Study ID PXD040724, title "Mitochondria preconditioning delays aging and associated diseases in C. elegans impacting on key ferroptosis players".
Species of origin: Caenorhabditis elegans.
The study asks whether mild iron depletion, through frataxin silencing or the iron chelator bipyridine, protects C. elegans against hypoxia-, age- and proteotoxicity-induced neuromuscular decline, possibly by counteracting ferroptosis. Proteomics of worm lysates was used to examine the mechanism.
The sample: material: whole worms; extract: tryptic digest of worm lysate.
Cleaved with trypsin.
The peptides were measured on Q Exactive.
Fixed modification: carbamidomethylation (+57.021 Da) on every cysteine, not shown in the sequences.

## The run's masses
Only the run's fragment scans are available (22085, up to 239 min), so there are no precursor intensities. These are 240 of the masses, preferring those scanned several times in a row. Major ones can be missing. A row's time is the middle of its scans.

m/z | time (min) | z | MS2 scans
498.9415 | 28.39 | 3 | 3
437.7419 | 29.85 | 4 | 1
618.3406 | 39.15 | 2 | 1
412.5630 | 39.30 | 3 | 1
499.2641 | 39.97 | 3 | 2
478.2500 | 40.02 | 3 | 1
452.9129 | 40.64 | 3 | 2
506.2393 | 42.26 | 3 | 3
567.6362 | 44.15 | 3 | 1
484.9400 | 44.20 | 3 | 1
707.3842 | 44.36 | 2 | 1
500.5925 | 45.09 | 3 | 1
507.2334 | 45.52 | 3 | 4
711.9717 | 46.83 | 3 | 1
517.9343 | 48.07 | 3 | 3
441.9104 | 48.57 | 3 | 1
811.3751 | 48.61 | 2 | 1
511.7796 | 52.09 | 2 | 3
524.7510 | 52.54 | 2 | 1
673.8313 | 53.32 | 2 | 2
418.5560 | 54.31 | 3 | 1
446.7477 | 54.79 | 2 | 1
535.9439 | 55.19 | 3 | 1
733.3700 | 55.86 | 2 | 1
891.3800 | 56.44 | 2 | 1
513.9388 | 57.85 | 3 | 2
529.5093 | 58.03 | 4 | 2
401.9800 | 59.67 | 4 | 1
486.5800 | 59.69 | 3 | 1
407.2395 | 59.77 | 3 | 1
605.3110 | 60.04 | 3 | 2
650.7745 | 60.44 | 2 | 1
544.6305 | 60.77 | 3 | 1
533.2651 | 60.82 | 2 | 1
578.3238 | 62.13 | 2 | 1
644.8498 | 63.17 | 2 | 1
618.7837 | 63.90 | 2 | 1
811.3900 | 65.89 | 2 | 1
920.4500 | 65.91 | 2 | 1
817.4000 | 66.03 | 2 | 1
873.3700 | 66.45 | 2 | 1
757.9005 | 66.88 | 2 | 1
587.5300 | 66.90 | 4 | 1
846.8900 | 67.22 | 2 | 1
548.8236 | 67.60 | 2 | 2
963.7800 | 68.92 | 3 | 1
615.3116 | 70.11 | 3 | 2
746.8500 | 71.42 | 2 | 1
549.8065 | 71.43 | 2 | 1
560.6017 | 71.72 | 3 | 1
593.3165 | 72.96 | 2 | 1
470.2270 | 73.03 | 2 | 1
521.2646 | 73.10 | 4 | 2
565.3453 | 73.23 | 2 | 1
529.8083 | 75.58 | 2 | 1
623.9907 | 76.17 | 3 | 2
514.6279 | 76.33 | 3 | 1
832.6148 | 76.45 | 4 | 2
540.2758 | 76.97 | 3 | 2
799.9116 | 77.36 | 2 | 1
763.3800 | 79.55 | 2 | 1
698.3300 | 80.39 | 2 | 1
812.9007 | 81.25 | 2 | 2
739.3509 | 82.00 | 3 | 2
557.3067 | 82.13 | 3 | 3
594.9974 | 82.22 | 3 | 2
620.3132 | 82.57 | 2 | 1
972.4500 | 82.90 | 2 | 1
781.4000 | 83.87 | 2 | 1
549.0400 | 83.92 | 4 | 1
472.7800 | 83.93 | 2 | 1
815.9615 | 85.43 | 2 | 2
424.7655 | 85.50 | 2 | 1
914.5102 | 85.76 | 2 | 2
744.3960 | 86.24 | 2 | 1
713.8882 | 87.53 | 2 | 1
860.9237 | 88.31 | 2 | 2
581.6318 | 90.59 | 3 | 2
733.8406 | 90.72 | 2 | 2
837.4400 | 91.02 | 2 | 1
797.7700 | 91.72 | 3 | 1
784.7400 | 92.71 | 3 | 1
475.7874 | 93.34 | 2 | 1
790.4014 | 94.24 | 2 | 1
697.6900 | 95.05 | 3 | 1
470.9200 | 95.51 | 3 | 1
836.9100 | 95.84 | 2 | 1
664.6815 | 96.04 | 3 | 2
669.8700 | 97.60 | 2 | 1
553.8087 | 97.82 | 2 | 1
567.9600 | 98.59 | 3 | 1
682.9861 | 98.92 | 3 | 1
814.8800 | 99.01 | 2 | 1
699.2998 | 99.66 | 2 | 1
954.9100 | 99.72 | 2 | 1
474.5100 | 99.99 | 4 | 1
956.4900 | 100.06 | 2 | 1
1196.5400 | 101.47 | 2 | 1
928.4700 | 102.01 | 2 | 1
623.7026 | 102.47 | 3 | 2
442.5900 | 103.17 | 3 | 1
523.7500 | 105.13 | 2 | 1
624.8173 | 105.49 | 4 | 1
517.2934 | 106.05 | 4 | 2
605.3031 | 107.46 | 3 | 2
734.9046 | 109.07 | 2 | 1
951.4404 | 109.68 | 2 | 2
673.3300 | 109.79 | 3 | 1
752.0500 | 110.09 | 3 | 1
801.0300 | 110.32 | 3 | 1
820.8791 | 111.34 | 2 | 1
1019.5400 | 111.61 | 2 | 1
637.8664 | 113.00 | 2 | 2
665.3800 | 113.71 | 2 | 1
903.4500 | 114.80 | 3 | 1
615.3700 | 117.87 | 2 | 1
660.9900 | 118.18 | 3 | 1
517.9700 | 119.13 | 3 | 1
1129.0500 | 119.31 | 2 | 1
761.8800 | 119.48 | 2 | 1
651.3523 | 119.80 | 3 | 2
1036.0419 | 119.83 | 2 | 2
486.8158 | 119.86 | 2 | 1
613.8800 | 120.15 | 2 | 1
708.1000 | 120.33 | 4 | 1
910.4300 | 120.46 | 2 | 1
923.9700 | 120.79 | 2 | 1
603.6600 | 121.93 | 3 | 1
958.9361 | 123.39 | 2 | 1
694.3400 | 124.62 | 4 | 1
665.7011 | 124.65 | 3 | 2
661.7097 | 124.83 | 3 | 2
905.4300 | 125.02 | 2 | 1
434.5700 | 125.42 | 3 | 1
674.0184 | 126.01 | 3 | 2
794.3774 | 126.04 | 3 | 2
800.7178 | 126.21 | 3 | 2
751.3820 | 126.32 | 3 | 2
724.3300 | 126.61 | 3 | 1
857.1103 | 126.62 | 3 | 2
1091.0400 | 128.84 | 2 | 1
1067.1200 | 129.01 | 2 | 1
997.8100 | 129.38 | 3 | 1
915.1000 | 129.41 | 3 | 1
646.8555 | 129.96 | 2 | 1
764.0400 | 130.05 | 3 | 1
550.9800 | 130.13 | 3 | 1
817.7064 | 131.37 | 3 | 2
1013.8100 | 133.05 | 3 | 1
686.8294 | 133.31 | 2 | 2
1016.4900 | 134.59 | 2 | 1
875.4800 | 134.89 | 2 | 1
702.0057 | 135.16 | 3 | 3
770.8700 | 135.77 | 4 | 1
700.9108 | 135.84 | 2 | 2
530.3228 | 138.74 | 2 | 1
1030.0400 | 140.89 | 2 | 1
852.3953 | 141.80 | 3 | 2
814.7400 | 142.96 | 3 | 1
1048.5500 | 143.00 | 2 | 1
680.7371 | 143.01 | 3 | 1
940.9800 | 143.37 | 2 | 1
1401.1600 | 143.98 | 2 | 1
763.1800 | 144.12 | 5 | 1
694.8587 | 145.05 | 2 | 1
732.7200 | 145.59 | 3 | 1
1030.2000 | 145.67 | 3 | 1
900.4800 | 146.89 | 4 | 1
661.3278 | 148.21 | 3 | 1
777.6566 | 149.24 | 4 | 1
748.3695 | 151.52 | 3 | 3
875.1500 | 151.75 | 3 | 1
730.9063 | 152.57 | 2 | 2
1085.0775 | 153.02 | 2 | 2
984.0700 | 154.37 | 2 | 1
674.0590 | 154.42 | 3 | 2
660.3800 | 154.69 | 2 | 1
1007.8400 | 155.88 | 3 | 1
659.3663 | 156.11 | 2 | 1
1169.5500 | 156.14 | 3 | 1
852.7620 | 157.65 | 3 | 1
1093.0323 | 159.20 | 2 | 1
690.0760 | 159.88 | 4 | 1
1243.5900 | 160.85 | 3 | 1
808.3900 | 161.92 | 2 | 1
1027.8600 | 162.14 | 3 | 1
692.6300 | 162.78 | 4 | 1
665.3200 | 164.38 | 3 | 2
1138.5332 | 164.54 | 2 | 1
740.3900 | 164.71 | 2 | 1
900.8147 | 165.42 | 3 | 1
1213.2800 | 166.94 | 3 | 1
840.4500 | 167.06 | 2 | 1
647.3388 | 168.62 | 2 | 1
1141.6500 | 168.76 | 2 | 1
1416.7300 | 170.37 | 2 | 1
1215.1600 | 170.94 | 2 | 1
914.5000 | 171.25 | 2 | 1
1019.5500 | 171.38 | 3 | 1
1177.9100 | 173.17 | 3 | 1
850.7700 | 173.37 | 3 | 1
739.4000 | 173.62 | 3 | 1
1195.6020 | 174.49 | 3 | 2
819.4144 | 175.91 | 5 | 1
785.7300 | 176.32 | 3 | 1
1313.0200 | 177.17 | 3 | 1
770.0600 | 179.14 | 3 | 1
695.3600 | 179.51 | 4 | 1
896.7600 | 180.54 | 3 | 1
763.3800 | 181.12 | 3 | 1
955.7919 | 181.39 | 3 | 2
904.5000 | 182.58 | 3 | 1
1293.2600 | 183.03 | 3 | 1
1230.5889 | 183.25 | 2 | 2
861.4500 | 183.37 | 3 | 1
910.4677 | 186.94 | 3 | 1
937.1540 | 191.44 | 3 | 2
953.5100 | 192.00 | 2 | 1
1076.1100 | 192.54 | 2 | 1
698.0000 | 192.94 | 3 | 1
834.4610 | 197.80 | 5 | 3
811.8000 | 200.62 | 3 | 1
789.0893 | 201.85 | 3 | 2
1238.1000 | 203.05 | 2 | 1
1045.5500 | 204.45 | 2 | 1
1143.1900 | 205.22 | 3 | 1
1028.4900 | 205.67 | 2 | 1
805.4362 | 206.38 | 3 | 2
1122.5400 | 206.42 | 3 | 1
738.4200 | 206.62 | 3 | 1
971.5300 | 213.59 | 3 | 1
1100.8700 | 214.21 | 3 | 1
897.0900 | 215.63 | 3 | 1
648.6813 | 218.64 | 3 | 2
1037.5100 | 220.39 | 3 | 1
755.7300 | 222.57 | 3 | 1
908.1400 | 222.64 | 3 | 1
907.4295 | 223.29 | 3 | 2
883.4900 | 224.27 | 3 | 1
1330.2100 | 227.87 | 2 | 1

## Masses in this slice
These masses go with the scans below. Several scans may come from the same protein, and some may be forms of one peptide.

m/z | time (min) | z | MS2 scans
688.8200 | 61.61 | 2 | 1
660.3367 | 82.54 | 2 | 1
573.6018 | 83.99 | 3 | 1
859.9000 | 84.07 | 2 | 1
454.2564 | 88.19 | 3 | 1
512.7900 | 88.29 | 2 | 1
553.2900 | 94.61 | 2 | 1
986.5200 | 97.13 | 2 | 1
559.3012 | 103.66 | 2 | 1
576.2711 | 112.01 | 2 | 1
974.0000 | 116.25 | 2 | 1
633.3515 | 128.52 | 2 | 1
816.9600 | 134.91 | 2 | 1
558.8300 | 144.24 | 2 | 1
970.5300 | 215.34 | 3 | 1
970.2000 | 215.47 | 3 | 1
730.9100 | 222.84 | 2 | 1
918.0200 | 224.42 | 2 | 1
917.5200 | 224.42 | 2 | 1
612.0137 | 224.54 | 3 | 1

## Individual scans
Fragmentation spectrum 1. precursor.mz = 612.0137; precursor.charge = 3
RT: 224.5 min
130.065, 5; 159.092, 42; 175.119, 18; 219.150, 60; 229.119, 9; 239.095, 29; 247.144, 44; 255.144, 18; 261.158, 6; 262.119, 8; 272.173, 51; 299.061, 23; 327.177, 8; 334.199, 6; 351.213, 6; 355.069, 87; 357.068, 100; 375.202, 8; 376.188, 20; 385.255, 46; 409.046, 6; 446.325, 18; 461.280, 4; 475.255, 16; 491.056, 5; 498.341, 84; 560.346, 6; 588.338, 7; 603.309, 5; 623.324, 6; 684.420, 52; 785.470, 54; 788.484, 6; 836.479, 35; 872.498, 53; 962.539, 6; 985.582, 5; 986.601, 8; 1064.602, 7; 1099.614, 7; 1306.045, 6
Peak identities: 175.119 is y(1) +R; 272.173 is y(2) +P; 385.255 is y(3) +I; 498.341 is y(4) +L; 684.420 is y(5) +W; 785.470 is y(6) +T; 872.498 is y(7) +S; 985.582 is y(8) +L; 1099.614 is y(9) +N; 247.144 is b(2) +VF; 475.255 is b(4) +LD; 588.338 is b(5) +L; 962.539 is b(8) +FNL; 255.144 is y(2)-NH3; 334.199 is y(5)-NH3^2; 219.150 is a(2); 560.346 is a(5); 229.119 is internal LD; 261.158 is internal FL; 262.119 is internal FN; 375.202 is internal LFN; 376.188 is internal FLD; 159.092 is immonium W
Call: VFLDLFNLSTWLIPR [high, 99%]
Protein: Tryptophan 2,3-dioxygenase (tdo-2, Q09474)

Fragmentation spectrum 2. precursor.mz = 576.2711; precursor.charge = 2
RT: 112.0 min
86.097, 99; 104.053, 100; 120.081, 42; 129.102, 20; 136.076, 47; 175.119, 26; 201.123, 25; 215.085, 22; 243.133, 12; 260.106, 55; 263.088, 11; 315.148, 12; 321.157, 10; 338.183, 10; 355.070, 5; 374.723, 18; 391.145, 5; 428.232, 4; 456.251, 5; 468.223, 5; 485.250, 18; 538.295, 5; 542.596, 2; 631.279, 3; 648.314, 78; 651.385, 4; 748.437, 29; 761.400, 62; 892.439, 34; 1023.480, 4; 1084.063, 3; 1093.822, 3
Peak identities: 175.119 is y(1) +R; 338.183 is y(2) +Y; 485.250 is y(3) +F; 648.314 is y(4) +Y; 761.400 is y(5) +I; 892.439 is y(6) +M; 1023.480 is y(7) +M; 260.106 is b(3) +GAM; 391.145 is b(4) +M; 321.157 is y(2)-NH3; 468.223 is y(3)-NH3; 263.088 is internal MM; 86.097 is immonium L/I; 104.053 is immonium M; 120.081 is immonium F; 136.076 is immonium Y
Call: GAMMIYFYR [high, 99%]
Protein: Tryptophan 2,3-dioxygenase (tdo-2, Q09474)

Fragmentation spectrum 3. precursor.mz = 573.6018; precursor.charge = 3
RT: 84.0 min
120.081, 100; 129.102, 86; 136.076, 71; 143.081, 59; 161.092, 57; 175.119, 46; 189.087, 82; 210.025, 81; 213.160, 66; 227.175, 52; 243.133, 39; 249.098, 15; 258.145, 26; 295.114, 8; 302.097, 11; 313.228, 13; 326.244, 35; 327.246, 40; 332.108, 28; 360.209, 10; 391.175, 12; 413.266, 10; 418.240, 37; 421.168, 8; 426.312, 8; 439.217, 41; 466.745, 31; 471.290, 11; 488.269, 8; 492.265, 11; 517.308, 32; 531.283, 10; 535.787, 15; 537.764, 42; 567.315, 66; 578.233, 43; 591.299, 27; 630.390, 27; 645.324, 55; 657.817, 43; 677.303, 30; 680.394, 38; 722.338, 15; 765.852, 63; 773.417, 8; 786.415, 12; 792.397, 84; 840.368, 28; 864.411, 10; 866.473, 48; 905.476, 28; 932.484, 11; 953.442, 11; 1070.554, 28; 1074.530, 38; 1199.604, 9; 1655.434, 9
Peak identities: 439.217 is y(3) +YEK; 567.315 is y(4) +K; 680.394 is y(5) +I; 866.473 is y(6) +W; 1070.554 is y(8) +GF; 535.787 is y(8)^2; 1199.604 is y(9) +E; 657.817 is y(10)^2 +D; 765.852 is y(12)^2 +SE; 189.087 is b(2) +ST; 722.338 is b(12)^2; 129.102 is y(1)-H2O; 258.145 is y(2)-H2O; 591.299 is y(9)-H2O^2; 161.092 is a(2); 302.097 is internal DEG; 332.108 is internal SED; 391.175 is internal GFW; 120.081 is immonium F; 136.076 is immonium Y
Call: STSEDEGFWIKYEK [high, 99%]
Protein: Tryptophan 2,3-dioxygenase (tdo-2, Q09474)

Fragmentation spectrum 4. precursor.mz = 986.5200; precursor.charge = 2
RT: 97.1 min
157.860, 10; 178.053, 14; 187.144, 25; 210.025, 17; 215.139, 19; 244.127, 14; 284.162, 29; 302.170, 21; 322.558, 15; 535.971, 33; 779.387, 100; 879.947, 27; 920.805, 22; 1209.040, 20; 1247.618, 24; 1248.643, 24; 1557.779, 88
Peak identities: 1247.618 is y(11); 1557.779 is y(14) +PNV; 779.387 is y(14)^2; 215.139 is b(2) +TI; 302.170 is b(3) +S; 284.162 is b(3)-H2O; 187.144 is a(2); 244.127 is internal DK
Call: TISLPNVDSIDDKGQLEK [low, 60%]
Protein: Troponin I 2 (unc-27, Q9GYF1), if the peptide is right

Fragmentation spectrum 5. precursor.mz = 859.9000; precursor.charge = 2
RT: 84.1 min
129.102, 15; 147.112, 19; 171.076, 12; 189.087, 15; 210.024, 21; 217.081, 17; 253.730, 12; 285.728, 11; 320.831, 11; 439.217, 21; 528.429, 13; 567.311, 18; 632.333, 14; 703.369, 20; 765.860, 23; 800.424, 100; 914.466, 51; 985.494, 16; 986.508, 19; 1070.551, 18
Same neutral mass as scan 3, at another charge and at about the same time. Shared peaks include scan 3's b(2), y(3), y(4), y(8) and y(12)^2.
Peak identities: 147.112 is y(1) +K; 439.217 is y(3) +YE; 567.311 is y(4) +K; 1070.551 is y(8); 765.860 is y(12)^2; 189.087 is b(2) +ST; 129.102 is y(1)-H2O; 171.076 is b(2)-H2O
Call: STSEDEGFWIKYEK [fairly high, 90%]
Protein: Tryptophan 2,3-dioxygenase (tdo-2, Q09474)

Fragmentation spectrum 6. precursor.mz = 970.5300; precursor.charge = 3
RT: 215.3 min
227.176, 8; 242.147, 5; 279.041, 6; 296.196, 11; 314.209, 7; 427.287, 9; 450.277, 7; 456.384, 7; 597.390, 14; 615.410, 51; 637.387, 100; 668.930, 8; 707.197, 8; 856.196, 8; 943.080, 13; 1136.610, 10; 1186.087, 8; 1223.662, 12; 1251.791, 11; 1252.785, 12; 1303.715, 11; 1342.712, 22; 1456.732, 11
Peak identities: 450.277 is y(3) +FRK; 1136.610 is y(9); 1223.662 is y(10) +S; 227.176 is b(2) +IL; 314.209 is b(3) +S; 427.287 is b(4) +L; 296.196 is b(3)-H2O
Call: ILSLLTEQITLLDTMSPLDFVDFRK via the M+1 peak [fairly high, 85%]
Protein: Tryptophan 2,3-dioxygenase (tdo-2, Q09474)

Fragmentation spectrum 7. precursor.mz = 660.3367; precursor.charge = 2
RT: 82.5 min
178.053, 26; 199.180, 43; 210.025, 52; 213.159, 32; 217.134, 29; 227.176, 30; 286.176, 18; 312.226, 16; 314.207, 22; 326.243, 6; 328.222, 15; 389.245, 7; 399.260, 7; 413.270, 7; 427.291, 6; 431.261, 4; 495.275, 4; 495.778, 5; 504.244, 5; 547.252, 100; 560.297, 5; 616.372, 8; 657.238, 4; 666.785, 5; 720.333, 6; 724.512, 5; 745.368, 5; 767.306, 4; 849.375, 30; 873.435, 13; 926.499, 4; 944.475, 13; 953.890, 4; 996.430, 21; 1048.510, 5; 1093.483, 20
Peak identities: 431.261 is y(4); 560.297 is y(5) +E; 720.333 is y(6) +C; 849.375 is y(7) +E; 996.430 is y(8) +F; 1093.483 is y(9) +P; 547.252 is y(9)^2; 227.176 is b(2) +IL; 199.180 is a(2)
Call: ILPFECEGQVK [high, 99%]
Protein: Aminomethyltransferase folate-binding domain-containing protein (CELE_F39H2.3, G5EE11)

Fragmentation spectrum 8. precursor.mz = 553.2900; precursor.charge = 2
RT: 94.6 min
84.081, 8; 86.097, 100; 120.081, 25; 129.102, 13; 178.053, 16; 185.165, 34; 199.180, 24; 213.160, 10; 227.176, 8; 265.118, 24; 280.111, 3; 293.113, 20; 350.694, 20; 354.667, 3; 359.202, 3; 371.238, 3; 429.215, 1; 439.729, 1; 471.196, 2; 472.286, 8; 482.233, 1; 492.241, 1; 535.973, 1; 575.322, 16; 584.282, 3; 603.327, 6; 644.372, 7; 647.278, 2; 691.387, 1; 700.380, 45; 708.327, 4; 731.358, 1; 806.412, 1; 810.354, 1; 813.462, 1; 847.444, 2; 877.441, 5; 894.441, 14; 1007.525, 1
Peak identities: 359.202 is y(3) +SPR; 472.286 is y(4) +L; 603.327 is y(5) +M; 700.380 is y(6) +P; 350.694 is y(6)^2; 813.462 is y(7) +I; 293.113 is b(2) +EY; 265.118 is a(2); 429.215 is internal PMLS; 86.097 is immonium L/I
Call: EYIPMLSPR [high, 99%]
Protein: Tryptophan 2,3-dioxygenase (tdo-2, Q09474)

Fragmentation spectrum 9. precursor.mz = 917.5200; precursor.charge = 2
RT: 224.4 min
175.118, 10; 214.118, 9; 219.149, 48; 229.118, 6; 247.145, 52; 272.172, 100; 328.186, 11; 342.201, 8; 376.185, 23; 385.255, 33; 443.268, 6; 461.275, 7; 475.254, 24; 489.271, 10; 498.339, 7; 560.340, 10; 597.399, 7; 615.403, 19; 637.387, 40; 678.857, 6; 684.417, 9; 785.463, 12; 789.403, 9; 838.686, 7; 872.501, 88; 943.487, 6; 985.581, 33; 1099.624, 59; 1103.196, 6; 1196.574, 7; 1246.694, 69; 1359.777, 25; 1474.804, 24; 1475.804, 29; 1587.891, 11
Same neutral mass as scan 1, at another charge and at about the same time. Recurring here: that scan's y(2), y(3), y(4), y(5), y(6), y(7), y(8) and y(9).
Peak identities: 175.118 is y(1) +R; 272.172 is y(2) +P; 385.255 is y(3) +I; 498.339 is y(4) +L; 684.417 is y(5) +W; 785.463 is y(6) +T; 872.501 is y(7) +S; 985.581 is y(8) +L; 1099.624 is y(9) +N; 1246.694 is y(10) +F; 1359.777 is y(11) +L; 1474.804 is y(12) +D; 1587.891 is y(13) +L; 247.145 is b(2) +VF; 475.254 is b(4) +LD; 219.149 is a(2); 229.118 is internal LD; 342.201 is internal LDL; 376.185 is internal FLD; 489.271 is internal FLDL; 1475.804 is y(12) iso1
Call: VFLDLFNLSTWLIPR [high, 99%]
Protein: Tryptophan 2,3-dioxygenase (tdo-2, Q09474)

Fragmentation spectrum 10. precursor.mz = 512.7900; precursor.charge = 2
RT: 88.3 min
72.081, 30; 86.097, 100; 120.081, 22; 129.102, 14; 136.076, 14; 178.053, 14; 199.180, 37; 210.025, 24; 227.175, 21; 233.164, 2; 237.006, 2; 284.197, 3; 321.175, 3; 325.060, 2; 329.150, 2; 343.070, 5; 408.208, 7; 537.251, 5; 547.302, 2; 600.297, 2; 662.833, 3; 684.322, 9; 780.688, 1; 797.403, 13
Peak identities: 321.175 is y(3) +SSK; 408.208 is y(4) +S; 537.251 is y(5) +E; 684.322 is y(6) +F; 797.403 is y(7) +L; 227.175 is b(2) +LL; 129.102 is y(1)-H2O; 199.180 is a(2); 86.097 is immonium L/I; 120.081 is immonium F
Call: LLLFESSSK via the M+1 peak [fairly high, 90%]

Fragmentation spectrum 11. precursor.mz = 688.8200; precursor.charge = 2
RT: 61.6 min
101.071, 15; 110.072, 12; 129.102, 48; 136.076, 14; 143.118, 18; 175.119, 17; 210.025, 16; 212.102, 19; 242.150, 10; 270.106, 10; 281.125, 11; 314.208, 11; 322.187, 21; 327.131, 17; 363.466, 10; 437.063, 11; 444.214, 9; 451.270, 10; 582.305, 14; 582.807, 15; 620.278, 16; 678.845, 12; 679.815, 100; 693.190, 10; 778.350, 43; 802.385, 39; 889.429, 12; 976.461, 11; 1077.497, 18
Peak identities: 175.119 is y(1) +R; 451.270 is y(3) +YL; 582.305 is y(4) +M; 802.385 is y(6) +GY; 889.429 is y(7) +S; 976.461 is y(8) +S; 270.106 is b(3)-NH3; 327.131 is b(4)-NH3; 101.071 is a(1); 679.815 is precursor-H2O^2; 136.076 is immonium Y
Call: QGTGGSSGYMYLR [high, 99%]
Protein: Tryptophan 2,3-dioxygenase (tdo-2, Q09474)

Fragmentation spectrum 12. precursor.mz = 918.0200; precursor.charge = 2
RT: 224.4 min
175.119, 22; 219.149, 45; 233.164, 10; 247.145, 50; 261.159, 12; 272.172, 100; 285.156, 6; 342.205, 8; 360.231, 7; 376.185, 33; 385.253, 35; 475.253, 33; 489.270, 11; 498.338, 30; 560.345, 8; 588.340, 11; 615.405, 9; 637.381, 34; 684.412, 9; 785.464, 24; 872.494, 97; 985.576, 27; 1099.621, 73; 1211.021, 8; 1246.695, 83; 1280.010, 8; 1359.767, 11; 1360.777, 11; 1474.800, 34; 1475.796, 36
Peak identities: 175.119 is y(1) +R; 272.172 is y(2) +P; 385.253 is y(3) +I; 498.338 is y(4) +L; 684.412 is y(5) +W; 785.464 is y(6) +T; 872.494 is y(7) +S; 985.576 is y(8) +L; 1099.621 is y(9) +N; 1246.695 is y(10) +F; 1359.767 is y(11) +L; 1474.800 is y(12) +D; 247.145 is b(2) +VF; 360.231 is b(3) +L; 475.253 is b(4) +D; 588.340 is b(5) +L; 219.149 is a(2); 560.345 is a(5); 233.164 is internal FL-CO; 261.159 is internal FL; 376.185 is internal FLD; 489.270 is internal FLDL; 1360.777 is y(11) iso1; 1475.796 is y(12) iso1
Call: VFLDLFNLSTWLIPR via the M+1 peak [high, 99%]
Protein: Tryptophan 2,3-dioxygenase (tdo-2, Q09474)

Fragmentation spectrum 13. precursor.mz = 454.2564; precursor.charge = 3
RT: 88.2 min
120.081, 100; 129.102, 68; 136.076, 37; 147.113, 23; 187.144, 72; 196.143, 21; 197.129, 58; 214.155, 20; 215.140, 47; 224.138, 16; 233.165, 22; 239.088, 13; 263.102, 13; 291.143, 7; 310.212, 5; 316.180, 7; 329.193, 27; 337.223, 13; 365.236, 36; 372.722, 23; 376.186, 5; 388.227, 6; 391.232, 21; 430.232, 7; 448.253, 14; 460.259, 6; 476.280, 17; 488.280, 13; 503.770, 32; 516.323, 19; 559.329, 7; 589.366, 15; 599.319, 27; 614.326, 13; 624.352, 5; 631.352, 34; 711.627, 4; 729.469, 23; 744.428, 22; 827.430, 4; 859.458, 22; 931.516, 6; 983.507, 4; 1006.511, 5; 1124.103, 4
Peak identities: 147.113 is y(1) +K; 516.323 is y(4) +NVR; 631.352 is y(5) +D; 316.180 is y(5)^2; 744.428 is y(6) +L; 372.722 is y(6)^2; 859.458 is y(7) +D; 430.232 is y(7)^2; 503.770 is y(8)^2 +F; 129.102 is y(1)-H2O; 614.326 is y(5)-NH3; 224.138 is b(2)-H2O; 337.223 is b(3)-H2O; 599.319 is b(5)-H2O; 827.430 is b(7)-H2O; 214.155 is a(2); 448.253 is precursor-H2O^3; 263.102 is internal FD; 376.186 is internal IFD; 120.081 is immonium F
Call: QIIFDLDNVRK [high, 99%]
Protein: Tryptophan 2,3-dioxygenase (tdo-2, Q09474)

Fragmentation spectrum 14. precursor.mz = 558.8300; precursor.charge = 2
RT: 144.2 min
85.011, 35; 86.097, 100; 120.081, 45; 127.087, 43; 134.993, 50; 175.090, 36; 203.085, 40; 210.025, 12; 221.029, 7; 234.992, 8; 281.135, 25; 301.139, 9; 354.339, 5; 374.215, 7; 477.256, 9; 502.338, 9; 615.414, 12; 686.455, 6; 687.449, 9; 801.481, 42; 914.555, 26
Peak identities: 502.338 is y(4); 615.414 is y(5) +L; 686.455 is y(6) +A; 801.481 is y(7) +D; 914.555 is y(8) +L; 203.085 is b(2) +AM; 175.090 is a(2); 86.097 is immonium L/I
Call: AMLDALTLLR [fairly high, 90%]
Protein: diphosphoinositol-polyphosphate diphosphatase (CELE_Y92H12BL.5, Q95XC4)

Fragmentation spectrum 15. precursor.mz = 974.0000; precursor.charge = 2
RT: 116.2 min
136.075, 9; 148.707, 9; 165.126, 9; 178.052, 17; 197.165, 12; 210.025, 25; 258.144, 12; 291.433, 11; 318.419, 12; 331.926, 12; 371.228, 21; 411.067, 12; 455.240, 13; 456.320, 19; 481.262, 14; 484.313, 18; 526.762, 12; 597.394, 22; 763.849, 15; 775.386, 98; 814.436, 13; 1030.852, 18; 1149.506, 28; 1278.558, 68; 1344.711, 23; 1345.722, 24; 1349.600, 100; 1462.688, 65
Peak identities: none made
Call: not identified

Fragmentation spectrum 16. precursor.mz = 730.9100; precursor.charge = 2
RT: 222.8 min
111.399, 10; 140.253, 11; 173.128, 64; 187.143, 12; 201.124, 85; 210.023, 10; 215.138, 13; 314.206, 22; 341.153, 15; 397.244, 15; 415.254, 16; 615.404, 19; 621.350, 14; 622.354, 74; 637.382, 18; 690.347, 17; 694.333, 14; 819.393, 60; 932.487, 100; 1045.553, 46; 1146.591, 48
Peak identities: 690.347 is y(5); 819.393 is y(6) +E; 932.487 is y(7) +I; 1045.553 is y(8) +L; 201.124 is b(2) +SL; 314.206 is b(3) +L; 415.254 is b(4) +T; 621.350 is y(10)-H2O^2; 397.244 is b(4)-H2O; 173.128 is a(2); 187.143 is internal LT-CO; 215.138 is internal LT
Call: SLLTLIESWLER via the M+1 peak [high, 99%]
Protein: Tryptophan 2,3-dioxygenase (tdo-2, Q09474)

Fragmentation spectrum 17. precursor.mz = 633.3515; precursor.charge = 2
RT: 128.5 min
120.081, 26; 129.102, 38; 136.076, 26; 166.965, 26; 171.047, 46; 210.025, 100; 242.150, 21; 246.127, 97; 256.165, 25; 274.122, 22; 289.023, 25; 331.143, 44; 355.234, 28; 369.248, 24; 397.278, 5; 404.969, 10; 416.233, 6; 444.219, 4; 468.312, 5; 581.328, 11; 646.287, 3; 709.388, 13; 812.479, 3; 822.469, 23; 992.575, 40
Peak identities: 581.328 is y(5); 709.388 is y(6) +Q; 822.469 is y(7) +L; 992.575 is y(9) +GI; 274.122 is b(2) +CL; 331.143 is b(3) +G; 129.102 is y(1)-H2O; 246.127 is a(2); 242.150 is internal LQ; 355.234 is internal ILQ; 397.278 is internal LGIL; 120.081 is immonium F
Call: CLGILQLSSFK [high, 99%]
Protein: Aminomethyltransferase folate-binding domain-containing protein (CELE_F39H2.3, G5EE11)

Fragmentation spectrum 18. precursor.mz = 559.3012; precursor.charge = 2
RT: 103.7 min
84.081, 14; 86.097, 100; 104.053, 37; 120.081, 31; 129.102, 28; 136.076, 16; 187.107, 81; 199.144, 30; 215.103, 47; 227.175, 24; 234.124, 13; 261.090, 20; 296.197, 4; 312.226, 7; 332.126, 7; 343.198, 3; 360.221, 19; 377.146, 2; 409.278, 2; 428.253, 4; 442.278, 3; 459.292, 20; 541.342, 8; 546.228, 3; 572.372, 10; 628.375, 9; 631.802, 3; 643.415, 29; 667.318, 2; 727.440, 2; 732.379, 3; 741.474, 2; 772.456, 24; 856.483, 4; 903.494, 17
Peak identities: 360.221 is y(3) +NVK; 459.292 is y(4) +V; 572.372 is y(5) +I; 643.415 is y(6) +A; 772.456 is y(7) +E; 903.494 is y(8) +M; 215.103 is b(2) +DV; 546.228 is b(5) +MEA; 129.102 is y(1)-H2O; 343.198 is y(3)-NH3; 187.107 is a(2); 261.090 is internal ME; 332.126 is internal MEA; 84.081 is immonium K-NH3; 86.097 is immonium L/I; 104.053 is immonium M
Call: DVMEAIVNVK [high, 99%]
Protein: Troponin I 2 (unc-27, Q9GYF1)

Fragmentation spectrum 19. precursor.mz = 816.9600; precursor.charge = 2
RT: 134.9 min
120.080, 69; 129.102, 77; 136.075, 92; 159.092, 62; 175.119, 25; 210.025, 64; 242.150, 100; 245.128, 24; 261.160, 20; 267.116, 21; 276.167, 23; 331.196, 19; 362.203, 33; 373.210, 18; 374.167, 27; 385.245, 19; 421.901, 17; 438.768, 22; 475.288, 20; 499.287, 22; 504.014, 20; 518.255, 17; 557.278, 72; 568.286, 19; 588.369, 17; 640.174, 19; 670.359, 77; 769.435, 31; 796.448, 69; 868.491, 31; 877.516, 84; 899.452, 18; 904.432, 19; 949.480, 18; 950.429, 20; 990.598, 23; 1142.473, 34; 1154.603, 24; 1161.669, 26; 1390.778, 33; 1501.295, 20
Peak identities: 362.203 is y(3) +NTK; 475.288 is y(4) +L; 588.369 is y(5) +L; 877.516 is y(8) +AAF; 990.598 is y(9) +L; 1161.669 is y(11) +NG; 1390.778 is y(13) +TQ; 242.150 is b(2) +LQ; 129.102 is y(1)-H2O; 120.080 is immonium F
Call: LQTQNGLAAFLLNTK via the M+1 peak [high, 99%]
Protein: Aminomethyltransferase folate-binding domain-containing protein (CELE_F39H2.3, G5EE11)

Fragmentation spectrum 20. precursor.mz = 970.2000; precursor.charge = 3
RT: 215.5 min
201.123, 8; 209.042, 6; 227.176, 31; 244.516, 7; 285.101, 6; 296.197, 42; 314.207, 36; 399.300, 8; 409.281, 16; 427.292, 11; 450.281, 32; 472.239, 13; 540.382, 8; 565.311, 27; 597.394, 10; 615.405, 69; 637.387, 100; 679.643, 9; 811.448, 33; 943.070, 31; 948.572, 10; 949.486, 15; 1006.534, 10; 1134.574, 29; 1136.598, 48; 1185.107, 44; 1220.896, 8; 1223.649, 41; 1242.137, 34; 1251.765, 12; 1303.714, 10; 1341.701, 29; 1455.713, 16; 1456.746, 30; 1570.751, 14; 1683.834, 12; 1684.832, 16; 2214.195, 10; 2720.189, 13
Peak identities: 450.281 is y(3) +FRK; 565.311 is y(4) +D; 811.448 is y(6) +FV; 1136.598 is y(9) +PLD; 1223.649 is y(10) +S; 1455.713 is y(12) +TM; 1570.751 is y(13) +D; 1683.834 is y(14) +L; 949.486 is y(16)^2 +TL; 1134.574 is y(19)^2 +EQI; 1185.107 is y(20)^2 +T; 1341.701 is y(23)^2 +SLL; 227.176 is b(2) +IL; 314.207 is b(3) +S; 427.292 is b(4) +L; 540.382 is b(5) +L; 296.197 is b(3)-H2O; 409.281 is b(4)-H2O; 201.123 is internal LS; 472.239 is internal LTEQ; 1684.832 is y(14) iso1
Call: ILSLLTEQITLLDTMSPLDFVDFRK [high, 99%]
Protein: Tryptophan 2,3-dioxygenase (tdo-2, Q09474)

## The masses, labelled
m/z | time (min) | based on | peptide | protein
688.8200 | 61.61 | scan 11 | QGTGGSSGYMYLR | tdo-2
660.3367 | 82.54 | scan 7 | ILPFECEGQVK | Aminomethyltransferase folate-binding domain-containing protein (G5EE11)
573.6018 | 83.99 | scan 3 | STSEDEGFWIKYEK | tdo-2
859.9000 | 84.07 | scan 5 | STSEDEGFWIKYEK | tdo-2
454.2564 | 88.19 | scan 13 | QIIFDLDNVRK | tdo-2
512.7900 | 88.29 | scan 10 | LLLFESSSK via the M+1 peak | -
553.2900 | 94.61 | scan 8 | EYIPMLSPR | tdo-2
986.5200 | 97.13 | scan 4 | TISLPNVDSIDDKGQLEK (uncertain) | unc-27, if the peptide is right
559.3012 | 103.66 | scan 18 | DVMEAIVNVK | unc-27
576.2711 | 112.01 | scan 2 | GAMMIYFYR | tdo-2
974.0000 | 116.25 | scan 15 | unknown | -
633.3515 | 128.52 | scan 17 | CLGILQLSSFK | Aminomethyltransferase folate-binding domain-containing protein (G5EE11)
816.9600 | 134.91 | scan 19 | LQTQNGLAAFLLNTK via the M+1 peak | Aminomethyltransferase folate-binding domain-containing protein (G5EE11)
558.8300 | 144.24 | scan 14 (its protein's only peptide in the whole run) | AMLDALTLLR | diphosphoinositol-polyphosphate diphosphatase (Q95XC4) (rests on one peptide)
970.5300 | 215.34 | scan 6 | ILSLLTEQITLLDTMSPLDFVDFRK via the M+1 peak | tdo-2
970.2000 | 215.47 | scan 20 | ILSLLTEQITLLDTMSPLDFVDFRK | tdo-2
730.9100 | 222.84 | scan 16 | SLLTLIESWLER via the M+1 peak | tdo-2
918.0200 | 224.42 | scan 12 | VFLDLFNLSTWLIPR via the M+1 peak | tdo-2
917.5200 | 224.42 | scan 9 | VFLDLFNLSTWLIPR | tdo-2
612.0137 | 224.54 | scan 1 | VFLDLFNLSTWLIPR | tdo-2

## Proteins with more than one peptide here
- Scans 1, 2, 3, 5, 6, 8, 9, 11, 12, 13, 16 and 20: 8 peptides of Tryptophan 2,3-dioxygenase (tdo-2, Q09474). These scans cover residues 82-92, 117-141, 196-207, 213-226, 290-298, 339-351 and 360-383 of its 403 residues.
- Scans 7, 17 and 19: 3 peptides of Aminomethyltransferase folate-binding domain-containing protein (CELE_F39H2.3, G5EE11). These scans cover residues 37-51, 200-210 and 234-244 of its 280 residues.